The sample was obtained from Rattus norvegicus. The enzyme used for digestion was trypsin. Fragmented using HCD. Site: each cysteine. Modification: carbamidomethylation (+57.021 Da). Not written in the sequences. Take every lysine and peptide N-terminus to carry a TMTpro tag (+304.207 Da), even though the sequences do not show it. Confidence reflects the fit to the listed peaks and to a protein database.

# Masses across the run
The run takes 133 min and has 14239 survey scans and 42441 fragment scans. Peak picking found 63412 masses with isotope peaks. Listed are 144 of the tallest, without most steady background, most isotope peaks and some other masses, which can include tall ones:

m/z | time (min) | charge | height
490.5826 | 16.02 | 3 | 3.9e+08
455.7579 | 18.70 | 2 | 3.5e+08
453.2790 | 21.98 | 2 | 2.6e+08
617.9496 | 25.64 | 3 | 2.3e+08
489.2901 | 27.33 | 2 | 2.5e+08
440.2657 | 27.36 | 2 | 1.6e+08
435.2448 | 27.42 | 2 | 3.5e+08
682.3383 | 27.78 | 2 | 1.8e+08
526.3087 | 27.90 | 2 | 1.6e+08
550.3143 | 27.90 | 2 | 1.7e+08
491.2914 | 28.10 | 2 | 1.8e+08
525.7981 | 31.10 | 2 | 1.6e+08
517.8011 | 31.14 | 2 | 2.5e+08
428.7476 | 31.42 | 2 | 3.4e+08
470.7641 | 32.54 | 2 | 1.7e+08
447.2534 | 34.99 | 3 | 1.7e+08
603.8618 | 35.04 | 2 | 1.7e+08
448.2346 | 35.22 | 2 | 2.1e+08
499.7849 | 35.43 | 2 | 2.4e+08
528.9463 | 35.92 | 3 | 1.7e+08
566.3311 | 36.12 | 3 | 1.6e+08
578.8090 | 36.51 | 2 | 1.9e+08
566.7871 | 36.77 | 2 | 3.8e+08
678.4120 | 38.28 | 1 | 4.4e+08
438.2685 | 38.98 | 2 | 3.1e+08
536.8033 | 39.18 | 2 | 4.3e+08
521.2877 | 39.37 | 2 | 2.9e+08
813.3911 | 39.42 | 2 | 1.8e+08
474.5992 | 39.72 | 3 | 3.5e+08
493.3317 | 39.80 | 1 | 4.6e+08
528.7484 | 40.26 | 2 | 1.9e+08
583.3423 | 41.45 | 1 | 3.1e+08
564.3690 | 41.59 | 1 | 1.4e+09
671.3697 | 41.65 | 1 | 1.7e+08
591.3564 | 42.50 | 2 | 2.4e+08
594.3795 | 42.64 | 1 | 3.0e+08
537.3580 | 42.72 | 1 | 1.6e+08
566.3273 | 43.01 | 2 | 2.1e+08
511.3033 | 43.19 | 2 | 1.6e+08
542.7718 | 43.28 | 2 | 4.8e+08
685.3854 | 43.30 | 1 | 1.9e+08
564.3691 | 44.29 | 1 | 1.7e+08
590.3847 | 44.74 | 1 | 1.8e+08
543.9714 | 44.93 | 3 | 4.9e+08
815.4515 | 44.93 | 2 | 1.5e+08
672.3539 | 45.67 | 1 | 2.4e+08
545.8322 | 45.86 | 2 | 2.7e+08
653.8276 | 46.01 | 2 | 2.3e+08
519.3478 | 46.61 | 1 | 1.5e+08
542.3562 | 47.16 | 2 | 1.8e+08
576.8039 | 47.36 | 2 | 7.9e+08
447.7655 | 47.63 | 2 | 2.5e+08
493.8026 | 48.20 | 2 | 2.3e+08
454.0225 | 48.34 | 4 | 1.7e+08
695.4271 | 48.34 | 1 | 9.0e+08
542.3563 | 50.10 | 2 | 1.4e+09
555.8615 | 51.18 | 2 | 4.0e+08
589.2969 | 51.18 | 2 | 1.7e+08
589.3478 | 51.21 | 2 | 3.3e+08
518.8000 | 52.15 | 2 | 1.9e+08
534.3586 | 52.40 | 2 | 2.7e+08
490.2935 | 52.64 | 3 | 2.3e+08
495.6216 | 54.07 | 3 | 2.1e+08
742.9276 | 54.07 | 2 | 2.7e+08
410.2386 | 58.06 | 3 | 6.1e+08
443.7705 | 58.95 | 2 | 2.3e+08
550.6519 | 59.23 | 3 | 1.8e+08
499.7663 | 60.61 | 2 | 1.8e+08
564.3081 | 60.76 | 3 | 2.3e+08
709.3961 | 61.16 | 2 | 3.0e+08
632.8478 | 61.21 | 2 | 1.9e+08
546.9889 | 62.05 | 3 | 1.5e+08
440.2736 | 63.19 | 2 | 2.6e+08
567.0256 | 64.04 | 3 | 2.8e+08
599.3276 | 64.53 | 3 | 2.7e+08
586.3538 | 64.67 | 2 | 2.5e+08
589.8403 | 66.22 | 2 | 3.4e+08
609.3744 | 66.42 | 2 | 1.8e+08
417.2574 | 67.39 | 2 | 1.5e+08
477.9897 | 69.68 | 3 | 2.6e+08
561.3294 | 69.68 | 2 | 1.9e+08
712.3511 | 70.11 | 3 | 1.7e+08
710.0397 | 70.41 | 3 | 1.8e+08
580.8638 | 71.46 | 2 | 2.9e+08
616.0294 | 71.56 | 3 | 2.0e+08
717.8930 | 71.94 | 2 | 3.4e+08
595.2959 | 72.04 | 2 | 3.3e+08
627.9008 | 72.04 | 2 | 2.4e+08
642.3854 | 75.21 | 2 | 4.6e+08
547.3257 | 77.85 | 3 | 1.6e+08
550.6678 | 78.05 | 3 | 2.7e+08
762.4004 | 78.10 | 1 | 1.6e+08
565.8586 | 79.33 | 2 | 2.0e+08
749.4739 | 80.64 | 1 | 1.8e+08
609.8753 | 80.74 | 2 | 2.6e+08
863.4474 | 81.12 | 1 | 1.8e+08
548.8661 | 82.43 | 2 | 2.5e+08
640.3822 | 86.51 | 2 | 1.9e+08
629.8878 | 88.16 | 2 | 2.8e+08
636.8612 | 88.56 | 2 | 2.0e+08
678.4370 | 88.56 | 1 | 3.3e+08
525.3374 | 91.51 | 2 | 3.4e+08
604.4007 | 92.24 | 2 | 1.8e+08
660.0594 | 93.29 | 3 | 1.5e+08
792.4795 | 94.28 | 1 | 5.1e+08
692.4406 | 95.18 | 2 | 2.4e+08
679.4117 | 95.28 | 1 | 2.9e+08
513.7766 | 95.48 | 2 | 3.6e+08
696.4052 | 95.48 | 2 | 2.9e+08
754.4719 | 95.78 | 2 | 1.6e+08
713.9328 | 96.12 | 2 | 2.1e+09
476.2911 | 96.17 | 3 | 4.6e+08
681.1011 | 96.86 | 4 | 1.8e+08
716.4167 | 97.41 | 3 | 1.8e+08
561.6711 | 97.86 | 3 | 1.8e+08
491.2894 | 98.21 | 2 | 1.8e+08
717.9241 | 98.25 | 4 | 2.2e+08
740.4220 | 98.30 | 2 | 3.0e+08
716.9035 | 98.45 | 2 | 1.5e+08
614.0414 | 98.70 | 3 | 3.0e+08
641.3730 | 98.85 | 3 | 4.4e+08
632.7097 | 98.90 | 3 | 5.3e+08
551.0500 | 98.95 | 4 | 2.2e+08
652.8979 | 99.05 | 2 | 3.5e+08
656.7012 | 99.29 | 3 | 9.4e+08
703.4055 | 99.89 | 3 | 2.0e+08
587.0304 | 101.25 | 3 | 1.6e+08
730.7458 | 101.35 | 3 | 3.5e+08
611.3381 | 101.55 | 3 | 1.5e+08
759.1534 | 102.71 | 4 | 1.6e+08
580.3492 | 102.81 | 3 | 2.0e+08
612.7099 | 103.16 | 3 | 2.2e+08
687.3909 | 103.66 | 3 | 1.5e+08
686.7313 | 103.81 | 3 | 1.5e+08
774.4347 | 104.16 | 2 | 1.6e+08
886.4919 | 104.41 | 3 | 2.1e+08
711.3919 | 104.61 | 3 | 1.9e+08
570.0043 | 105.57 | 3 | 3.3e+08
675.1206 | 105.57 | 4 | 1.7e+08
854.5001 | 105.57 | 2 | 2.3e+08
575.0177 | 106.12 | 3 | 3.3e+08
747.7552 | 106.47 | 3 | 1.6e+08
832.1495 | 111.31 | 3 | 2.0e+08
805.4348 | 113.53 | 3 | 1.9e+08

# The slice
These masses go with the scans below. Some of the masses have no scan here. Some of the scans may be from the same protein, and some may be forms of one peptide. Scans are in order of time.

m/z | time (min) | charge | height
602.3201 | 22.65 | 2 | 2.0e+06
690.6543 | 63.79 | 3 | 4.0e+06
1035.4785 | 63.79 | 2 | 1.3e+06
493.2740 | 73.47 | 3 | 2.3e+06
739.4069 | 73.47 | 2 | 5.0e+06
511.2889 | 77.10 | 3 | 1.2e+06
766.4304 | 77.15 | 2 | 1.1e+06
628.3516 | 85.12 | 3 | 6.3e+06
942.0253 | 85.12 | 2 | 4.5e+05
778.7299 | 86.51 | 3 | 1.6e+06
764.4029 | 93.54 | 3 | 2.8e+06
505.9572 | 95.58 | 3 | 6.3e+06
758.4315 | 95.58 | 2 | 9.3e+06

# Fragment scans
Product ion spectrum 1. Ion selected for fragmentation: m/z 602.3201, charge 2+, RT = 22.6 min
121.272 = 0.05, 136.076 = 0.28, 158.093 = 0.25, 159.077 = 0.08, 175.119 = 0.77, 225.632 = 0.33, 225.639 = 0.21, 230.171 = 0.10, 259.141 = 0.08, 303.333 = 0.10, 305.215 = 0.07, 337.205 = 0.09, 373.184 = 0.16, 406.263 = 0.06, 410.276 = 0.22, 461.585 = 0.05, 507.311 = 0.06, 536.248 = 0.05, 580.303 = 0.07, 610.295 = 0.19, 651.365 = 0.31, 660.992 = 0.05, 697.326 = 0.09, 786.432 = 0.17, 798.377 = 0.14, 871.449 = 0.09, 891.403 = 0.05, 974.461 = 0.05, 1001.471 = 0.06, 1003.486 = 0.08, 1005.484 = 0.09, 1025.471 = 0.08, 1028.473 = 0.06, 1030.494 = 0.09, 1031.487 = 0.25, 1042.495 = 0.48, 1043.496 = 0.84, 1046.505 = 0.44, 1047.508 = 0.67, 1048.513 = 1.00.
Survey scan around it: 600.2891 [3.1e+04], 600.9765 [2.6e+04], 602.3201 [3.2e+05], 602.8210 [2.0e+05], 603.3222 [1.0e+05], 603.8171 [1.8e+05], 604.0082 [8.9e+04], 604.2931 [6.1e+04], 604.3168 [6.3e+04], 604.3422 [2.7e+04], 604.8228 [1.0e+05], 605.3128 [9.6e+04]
Matched peaks:
- 136.076: immonium Y
- 158.093: y1-NH3+
- 175.119: y1+
- 259.141: y2-NH3+
- 305.215: intact tag
- 373.184: y4-NH3+
- 406.263: b1+
- 507.311: b2+
- 536.248: y5-NH3+
- 610.295: y6+
- 651.365: b4+
- 697.326: y7+
- 798.377: y8+
- 871.449: b6+
Proposed sequence: TTSGYGGTR
Conf.: 95%
Source protein: Store-operated calcium entry-associated regulatory factor (Saraf, Q6AYN2)

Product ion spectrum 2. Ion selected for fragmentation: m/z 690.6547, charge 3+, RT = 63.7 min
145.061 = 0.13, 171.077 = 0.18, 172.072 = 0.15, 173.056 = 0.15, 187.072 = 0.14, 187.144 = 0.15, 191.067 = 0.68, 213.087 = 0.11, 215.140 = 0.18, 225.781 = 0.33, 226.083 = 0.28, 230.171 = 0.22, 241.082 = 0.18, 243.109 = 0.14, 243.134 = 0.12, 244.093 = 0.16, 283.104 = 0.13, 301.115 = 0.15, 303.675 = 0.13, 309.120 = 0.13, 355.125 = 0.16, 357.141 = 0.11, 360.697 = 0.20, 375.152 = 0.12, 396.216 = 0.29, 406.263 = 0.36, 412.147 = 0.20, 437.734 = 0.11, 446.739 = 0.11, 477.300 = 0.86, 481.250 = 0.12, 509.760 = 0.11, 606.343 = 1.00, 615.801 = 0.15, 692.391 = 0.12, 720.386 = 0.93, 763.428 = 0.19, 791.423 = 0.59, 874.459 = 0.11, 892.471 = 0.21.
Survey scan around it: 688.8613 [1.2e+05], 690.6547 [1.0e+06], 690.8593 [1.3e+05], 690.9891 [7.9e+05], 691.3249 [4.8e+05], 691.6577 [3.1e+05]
Matched peaks:
- 145.061: SG internal
- 172.072: NG internal
- 173.056: y2-H2O+
- 187.072: GE internal
- 187.144: TL-CO internal
- 191.067: y2+
- 215.140: TL internal
- 243.109: NGA internal
- 243.134: LE internal
- 244.093: y3-H2O+
- 301.115: y4-H2O+
- 375.152: TSGE internal
- 406.263: b1+
- 477.300: b2+
- 606.343: b3+
- 692.391: a4+
- 720.386: b4+
- 763.428: a5+
- 791.423: b5+
- 874.459: b6-H2O+
- 892.471: b6+
Proposed sequence: TAENATSGETLEENGAGD
Conf.: 90%
Source protein: Proliferation-associated protein 2G4 (Pa2g4, Q6AYD3)

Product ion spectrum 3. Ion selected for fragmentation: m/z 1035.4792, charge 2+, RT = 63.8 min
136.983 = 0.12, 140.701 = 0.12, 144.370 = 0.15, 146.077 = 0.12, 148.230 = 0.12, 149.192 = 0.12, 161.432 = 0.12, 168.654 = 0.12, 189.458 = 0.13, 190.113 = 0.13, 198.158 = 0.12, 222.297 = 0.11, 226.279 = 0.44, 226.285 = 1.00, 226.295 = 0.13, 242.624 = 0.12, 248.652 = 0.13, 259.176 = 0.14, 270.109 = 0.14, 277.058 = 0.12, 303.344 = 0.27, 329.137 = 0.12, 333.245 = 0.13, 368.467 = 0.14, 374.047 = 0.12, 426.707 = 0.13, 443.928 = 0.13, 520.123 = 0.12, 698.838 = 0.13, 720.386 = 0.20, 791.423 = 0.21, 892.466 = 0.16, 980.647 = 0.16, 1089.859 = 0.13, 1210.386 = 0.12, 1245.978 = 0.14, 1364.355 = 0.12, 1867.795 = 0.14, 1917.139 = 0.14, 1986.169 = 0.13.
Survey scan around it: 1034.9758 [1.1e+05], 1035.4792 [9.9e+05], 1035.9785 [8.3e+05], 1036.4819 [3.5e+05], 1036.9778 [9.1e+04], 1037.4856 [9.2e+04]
Same neutral mass as scan 2, at another charge and at about the same time. The peaks in common include scan 2's b4+, b5+ and b6+.
Matched peaks:
- 720.386: b4+
- 791.423: b5+
- 892.466: b6+
Proposed sequence: TAENATSGETLEENGAGD
Conf.: 60%
Source protein: Proliferation-associated protein 2G4 (Pa2g4, Q6AYD3), if the peptide is right

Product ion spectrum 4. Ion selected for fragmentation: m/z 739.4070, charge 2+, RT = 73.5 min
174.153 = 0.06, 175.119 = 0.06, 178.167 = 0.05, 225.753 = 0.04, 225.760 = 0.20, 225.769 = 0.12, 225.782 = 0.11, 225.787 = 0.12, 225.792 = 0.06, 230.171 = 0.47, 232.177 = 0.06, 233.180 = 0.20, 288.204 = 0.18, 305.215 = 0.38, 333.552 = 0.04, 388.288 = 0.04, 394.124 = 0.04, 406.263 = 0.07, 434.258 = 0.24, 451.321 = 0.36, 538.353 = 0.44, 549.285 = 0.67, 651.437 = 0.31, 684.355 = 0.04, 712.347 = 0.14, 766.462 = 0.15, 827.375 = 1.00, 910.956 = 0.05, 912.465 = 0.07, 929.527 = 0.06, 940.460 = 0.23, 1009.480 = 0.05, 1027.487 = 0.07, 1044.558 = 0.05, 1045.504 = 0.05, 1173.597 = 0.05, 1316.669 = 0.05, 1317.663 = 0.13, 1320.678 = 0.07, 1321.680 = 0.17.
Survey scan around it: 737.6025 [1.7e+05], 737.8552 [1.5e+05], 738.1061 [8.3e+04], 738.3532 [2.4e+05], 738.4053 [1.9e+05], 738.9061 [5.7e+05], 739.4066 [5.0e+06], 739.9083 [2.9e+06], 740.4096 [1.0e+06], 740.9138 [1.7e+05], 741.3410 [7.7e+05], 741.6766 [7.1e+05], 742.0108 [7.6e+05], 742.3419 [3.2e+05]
Matched peaks:
- 305.215: intact tag
- 394.124: DYD internal
- 406.263: a1+
- 434.258: b1+
- 451.321: y1+
- 538.353: y2+
- 549.285: b2+
- 651.437: y3+
- 684.355: a3+
- 712.347: b3+
- 766.462: y4+
- 827.375: b4+
- 912.465: a5+
- 929.527: y5+
- 940.460: b5+
- 1009.480: b6-H2O+
- 1027.487: b6+
- 1044.558: y6+
Proposed sequence: EDYDLSK
Conf.: 99%
Source protein: Secretogranin-3 (Scg3, P47868)

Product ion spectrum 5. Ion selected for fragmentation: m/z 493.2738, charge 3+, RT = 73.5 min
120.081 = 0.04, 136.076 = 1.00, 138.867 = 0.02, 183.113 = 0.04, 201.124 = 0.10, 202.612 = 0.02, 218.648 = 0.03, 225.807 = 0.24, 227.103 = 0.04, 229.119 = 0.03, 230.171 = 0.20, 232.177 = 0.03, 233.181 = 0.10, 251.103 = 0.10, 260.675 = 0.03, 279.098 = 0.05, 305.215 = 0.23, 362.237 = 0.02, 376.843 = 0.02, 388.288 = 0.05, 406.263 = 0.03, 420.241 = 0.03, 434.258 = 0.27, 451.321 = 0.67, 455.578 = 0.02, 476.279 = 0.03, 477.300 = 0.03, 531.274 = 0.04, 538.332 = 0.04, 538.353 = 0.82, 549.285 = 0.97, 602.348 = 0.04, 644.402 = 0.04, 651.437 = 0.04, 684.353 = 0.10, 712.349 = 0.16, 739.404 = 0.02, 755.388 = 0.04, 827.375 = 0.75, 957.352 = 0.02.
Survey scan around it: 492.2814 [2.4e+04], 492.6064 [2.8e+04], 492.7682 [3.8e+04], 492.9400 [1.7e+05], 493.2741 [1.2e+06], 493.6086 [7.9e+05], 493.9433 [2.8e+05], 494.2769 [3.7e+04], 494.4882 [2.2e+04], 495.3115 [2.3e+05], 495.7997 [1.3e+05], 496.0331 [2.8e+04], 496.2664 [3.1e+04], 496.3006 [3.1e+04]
The same neutral mass as scan 4, in a different charge state and at about the same time. The peaks in common include that scan's b1+, b2+, b3+, b4+, y1+, y2+ and y3+.
Matched peaks:
- 136.076: immonium Y
- 183.113: LS-H2O internal
- 201.124: LS internal
- 229.119: DL internal
- 251.103: DY-CO internal
- 260.675: y2-H2O++
- 279.098: DY internal
- 305.215: intact tag
- 406.263: a1+
- 434.258: b1+
- 451.321: y1+
- 531.274: b2-H2O+
- 538.353: y2+
- 549.285: b2+
- 651.437: y3+
- 684.353: a3+
- 712.349: b3+
- 739.404: parent++
- 827.375: b4+
Proposed sequence: EDYDLSK
Conf.: 98%
Source protein: Secretogranin-3 (Scg3, P47868)

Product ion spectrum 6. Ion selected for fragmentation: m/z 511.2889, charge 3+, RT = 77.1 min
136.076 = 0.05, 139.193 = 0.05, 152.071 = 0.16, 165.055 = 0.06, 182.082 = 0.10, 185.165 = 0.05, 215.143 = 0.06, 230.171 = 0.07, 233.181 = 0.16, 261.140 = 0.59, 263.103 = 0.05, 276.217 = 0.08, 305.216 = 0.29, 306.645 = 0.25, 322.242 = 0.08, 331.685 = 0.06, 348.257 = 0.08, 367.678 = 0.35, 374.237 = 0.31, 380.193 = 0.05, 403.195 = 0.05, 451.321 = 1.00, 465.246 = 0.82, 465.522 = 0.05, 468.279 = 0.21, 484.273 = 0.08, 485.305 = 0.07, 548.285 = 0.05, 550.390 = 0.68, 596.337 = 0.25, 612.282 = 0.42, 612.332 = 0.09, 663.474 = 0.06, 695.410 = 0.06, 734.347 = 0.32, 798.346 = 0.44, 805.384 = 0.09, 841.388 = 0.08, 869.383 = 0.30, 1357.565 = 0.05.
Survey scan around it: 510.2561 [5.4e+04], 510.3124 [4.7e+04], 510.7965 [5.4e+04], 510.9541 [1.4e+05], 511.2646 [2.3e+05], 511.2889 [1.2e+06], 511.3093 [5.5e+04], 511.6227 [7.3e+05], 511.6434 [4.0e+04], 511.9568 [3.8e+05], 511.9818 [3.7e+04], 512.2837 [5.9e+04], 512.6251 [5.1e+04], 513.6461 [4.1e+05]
Matched peaks:
- 305.216: intact tag
- 451.321: y1+
- 465.246: b1+
- 548.285: b2-CH4SO+
- 550.390: y2+
- 612.282: b2+
- 663.474: y3+
- 734.347: b4-CH4SO+
- 798.346: b4+
- 805.384: b5-CH4SO+
- 841.388: a5+
- 869.383: b5+
Proposed sequence: CM(+15.99)ADALVK
Conf.: 99%
Source protein: MICOS complex subunit Mic10 (Micos10, B2RYW8)

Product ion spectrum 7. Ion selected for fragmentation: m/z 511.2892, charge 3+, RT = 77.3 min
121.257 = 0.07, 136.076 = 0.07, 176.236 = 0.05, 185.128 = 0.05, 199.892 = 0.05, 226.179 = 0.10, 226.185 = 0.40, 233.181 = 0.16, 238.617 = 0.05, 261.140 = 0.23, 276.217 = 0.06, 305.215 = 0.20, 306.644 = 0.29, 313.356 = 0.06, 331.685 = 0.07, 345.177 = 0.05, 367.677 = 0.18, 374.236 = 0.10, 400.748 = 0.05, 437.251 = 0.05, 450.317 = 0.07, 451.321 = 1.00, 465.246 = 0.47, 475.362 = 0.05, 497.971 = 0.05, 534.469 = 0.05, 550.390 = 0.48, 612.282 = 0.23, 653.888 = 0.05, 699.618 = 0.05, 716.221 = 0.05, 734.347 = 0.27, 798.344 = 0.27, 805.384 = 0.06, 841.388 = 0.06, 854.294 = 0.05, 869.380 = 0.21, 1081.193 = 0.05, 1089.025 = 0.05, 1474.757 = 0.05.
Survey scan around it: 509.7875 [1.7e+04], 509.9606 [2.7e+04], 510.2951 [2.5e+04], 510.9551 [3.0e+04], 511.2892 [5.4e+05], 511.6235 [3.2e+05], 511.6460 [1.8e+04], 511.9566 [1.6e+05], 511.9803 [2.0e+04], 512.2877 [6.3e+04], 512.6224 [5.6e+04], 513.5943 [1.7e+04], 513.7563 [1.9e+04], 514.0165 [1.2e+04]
The same precursor as scan 6 and at about the same time. Shared peaks include scan 6's b1+, b2+, b4+, b5+, y1+ and y2+.
Matched peaks:
- 185.128: AL internal
- 305.215: intact tag
- 437.251: a1+
- 451.321: y1+
- 465.246: b1+
- 550.390: y2+
- 612.282: b2+
- 734.347: b4-CH4SO+
- 798.344: b4+
- 805.384: b5-CH4SO+
- 841.388: a5+
- 869.380: b5+
Proposed sequence: CM(+15.99)ADALVK
Conf.: 99%
Source protein: MICOS complex subunit Mic10 (Micos10, B2RYW8)

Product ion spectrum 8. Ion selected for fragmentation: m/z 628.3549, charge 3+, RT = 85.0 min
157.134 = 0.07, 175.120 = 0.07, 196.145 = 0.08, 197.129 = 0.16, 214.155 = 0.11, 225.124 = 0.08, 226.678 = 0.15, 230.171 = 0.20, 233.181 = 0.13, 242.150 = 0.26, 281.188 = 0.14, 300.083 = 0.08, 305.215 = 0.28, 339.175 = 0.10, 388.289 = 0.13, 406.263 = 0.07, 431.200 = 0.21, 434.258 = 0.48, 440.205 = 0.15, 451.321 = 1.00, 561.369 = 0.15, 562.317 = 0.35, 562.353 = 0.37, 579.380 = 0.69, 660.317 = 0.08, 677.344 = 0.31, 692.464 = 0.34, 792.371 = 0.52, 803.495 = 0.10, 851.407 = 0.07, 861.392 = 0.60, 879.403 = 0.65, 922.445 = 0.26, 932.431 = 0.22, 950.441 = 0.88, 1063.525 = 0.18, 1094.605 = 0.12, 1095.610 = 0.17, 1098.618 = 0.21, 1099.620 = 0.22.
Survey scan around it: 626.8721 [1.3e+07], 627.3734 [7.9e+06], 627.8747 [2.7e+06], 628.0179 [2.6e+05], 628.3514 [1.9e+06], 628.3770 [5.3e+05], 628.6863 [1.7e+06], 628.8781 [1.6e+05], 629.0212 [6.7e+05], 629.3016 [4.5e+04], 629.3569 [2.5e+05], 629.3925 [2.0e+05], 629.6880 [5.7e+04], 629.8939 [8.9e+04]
Matched peaks:
- 214.155: LQ-CO internal
- 242.150: LQ internal
- 305.215: intact tag
- 406.263: a1+
- 434.258: b1+
- 451.321: y1+
- 561.369: y2-H2O+
- 562.317: b2+
- 562.353: y2-NH3+
- 579.380: y2+
- 660.317: b3-NH3+
- 677.344: b3+
- 692.464: y3+
- 792.371: b4+
- 803.495: y4-NH3+
- 851.407: a5+
- 861.392: b5-H2O+
- 879.403: b5+
- 922.445: a6+
- 932.431: b6-H2O+
- 950.441: b6+
- 1063.525: b7+
Proposed sequence: EQDDSALQIQK
Conf.: 99%
Source protein: Myotubularin-related protein 12 (Mtmr12, Q5FVM6)

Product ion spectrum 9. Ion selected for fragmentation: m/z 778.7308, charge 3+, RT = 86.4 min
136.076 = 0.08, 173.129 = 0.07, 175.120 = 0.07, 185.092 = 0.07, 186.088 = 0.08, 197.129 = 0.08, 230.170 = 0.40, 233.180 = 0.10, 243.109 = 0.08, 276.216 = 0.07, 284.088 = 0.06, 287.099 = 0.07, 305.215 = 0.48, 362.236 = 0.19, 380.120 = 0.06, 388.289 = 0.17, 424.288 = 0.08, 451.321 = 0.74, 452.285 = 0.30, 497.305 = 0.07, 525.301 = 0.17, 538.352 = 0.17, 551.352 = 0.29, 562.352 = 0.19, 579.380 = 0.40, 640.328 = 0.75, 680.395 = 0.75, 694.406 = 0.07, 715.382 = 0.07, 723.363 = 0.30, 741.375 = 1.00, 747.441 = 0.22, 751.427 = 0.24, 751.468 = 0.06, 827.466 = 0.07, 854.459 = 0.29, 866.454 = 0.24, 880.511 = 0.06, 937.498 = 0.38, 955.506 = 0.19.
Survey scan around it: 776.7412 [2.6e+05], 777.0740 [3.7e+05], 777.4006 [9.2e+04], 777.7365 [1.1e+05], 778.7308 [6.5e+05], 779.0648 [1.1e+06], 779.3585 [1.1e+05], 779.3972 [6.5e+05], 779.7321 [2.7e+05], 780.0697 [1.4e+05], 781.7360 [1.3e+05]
Matched peaks:
- 136.076: immonium Y
- 186.088: GQ internal
- 243.109: GGQ internal
- 287.099: GDGG internal
- 305.215: intact tag
- 362.236: b1+
- 451.321: y1+
- 497.305: a2+
- 525.301: b2+
- 562.352: y2-NH3+
- 579.380: y2+
- 640.328: b3+
- 694.406: y3+
- 723.363: b4-H2O+
- 741.375: b4+
- 751.427: y4+
- 854.459: b5+
- 866.454: y5+
- 937.498: b6-H2O+
- 955.506: b6+
Proposed sequence: GYDTLTVGDGGQDGDQK
Conf.: 99%
Source protein: CUB and Sushi multiple domains 2 (Csmd2, A0ABK0LJ80)

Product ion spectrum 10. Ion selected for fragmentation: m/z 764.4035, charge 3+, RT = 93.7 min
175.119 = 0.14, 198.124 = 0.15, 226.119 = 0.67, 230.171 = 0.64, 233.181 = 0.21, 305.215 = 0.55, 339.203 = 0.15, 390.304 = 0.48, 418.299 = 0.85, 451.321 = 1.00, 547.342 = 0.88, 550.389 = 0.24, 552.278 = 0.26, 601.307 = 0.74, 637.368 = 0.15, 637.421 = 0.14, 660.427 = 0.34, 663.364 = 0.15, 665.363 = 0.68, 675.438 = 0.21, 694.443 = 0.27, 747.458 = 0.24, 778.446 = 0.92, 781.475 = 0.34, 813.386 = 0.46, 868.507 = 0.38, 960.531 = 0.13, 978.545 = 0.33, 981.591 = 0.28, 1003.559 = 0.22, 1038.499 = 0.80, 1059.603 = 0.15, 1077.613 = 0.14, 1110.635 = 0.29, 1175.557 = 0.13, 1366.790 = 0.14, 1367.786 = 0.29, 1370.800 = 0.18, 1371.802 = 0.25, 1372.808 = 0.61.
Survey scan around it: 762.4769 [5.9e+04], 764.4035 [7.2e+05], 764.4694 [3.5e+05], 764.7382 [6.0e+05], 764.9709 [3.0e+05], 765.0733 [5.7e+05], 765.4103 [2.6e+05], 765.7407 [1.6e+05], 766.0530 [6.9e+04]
Matched peaks:
- 175.119: y1+
- 305.215: intact tag
- 339.203: LPQ internal
- 552.278: b2+
- 601.307: y6+
- 637.368: a3+
- 665.363: b3+
- 778.446: b4+
- 813.386: y8+
- 1003.559: b6+
- 1038.499: y10+
- 1175.557: y11+
Proposed sequence: SCLLPQLHPQPDSGPQGR
Conf.: 99%
Source protein: Geranylgeranyl transferase type-2 subunit alpha (Rabggta, Q08602)

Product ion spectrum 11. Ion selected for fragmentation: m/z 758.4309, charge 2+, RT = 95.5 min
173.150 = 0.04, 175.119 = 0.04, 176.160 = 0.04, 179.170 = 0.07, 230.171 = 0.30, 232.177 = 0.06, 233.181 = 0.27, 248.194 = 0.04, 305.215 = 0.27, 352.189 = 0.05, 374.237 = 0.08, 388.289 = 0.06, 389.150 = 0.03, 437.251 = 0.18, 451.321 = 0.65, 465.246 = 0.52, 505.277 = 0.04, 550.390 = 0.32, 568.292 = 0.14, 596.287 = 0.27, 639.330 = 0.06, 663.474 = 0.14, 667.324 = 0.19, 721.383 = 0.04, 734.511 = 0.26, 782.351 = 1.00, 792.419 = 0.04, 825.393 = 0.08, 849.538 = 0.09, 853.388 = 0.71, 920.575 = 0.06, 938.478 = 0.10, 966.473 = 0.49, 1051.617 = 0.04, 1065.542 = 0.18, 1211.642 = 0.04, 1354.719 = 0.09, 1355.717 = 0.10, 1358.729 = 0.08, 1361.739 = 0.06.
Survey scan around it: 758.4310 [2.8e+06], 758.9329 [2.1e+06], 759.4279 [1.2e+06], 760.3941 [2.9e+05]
Against scan 6, the neutral mass is about 16.00 Da lighter. The peaks in common include scan 6's b1+, y1+, y2+ and y3+. Shifted by that mass: scan 6's b2+ to 596.287, b4+ to 782.351, b5+ to 853.388.
Matched peaks:
- 305.215: intact tag
- 389.150: MADA internal
- 437.251: a1+
- 451.321: y1+
- 465.246: b1+
- 550.390: y2+
- 568.292: a2+
- 596.287: b2+
- 639.330: a3+
- 663.474: y3+
- 667.324: b3+
- 734.511: y4+
- 782.351: b4+
- 825.393: a5+
- 849.538: y5+
- 853.388: b5+
- 920.575: y6+
- 938.478: a6+
- 966.473: b6+
- 1051.617: y7+
- 1065.542: b7+
Proposed sequence: CMADALVK
Conf.: 99%
Source protein: MICOS complex subunit Mic10 (Micos10, B2RYW8)

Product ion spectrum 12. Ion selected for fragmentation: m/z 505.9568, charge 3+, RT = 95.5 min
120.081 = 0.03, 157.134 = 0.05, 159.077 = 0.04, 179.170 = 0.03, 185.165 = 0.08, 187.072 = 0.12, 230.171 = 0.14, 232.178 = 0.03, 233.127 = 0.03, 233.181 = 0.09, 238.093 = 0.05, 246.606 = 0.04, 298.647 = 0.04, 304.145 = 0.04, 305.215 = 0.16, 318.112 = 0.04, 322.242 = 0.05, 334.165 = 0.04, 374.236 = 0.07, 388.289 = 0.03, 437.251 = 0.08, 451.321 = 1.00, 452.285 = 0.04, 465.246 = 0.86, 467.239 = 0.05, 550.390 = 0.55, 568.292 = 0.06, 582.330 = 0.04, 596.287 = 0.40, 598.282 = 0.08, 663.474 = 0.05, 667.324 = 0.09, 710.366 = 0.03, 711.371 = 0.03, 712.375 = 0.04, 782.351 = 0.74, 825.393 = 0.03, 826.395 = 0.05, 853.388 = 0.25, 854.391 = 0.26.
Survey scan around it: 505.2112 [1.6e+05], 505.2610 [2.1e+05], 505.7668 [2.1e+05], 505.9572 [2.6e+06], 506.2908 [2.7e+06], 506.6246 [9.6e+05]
The same neutral mass as scan 11, in a different charge state and at about the same time. The peaks in common include that scan's b1+, b2+, b3+, b4+, b5+, y1+, y2+ and y3+.
Matched peaks:
- 159.077: AD-CO internal
- 187.072: AD internal
- 305.215: intact tag
- 318.112: MAD internal
- 437.251: a1+
- 451.321: y1+
- 465.246: b1+
- 550.390: y2+
- 568.292: a2+
- 596.287: b2+
- 663.474: y3+
- 667.324: b3+
- 782.351: b4+
- 825.393: a5+
- 853.388: b5+
- 854.391: b5+ 13C
Proposed sequence: CMADALVK
Conf.: 99%
Source protein: MICOS complex subunit Mic10 (Micos10, B2RYW8)

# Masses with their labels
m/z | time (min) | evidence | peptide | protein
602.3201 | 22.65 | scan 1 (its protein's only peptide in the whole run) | TTSGYGGTR | Saraf (rests on one peptide)
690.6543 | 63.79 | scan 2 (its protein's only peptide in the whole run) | TAENATSGETLEENGAGD | Pa2g4 (rests on one peptide)
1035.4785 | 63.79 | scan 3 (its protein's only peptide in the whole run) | TAENATSGETLEENGAGD (uncertain) | Pa2g4, if the peptide is right (rests on one peptide)
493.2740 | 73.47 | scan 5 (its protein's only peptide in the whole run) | EDYDLSK | Scg3 (rests on one peptide)
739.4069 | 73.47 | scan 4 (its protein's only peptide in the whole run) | EDYDLSK | Scg3 (rests on one peptide)
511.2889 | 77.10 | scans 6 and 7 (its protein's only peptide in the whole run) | CM(+15.99)ADALVK | Micos10 (rests on one peptide)
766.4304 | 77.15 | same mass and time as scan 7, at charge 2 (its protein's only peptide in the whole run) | CM(+15.99)ADALVK | Micos10 (rests on one peptide)
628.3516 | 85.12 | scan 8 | EQDDSALQIQK | Mtmr12
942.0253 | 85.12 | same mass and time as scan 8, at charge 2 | EQDDSALQIQK | Mtmr12
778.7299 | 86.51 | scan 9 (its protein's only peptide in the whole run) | GYDTLTVGDGGQDGDQK | Csmd2 (rests on one peptide)
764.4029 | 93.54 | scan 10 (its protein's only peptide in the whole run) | SCLLPQLHPQPDSGPQGR | Rabggta (rests on one peptide)
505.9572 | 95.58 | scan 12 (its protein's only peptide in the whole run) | CMADALVK | Micos10 (rests on one peptide)
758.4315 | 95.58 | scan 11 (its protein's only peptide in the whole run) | CMADALVK | Micos10 (rests on one peptide)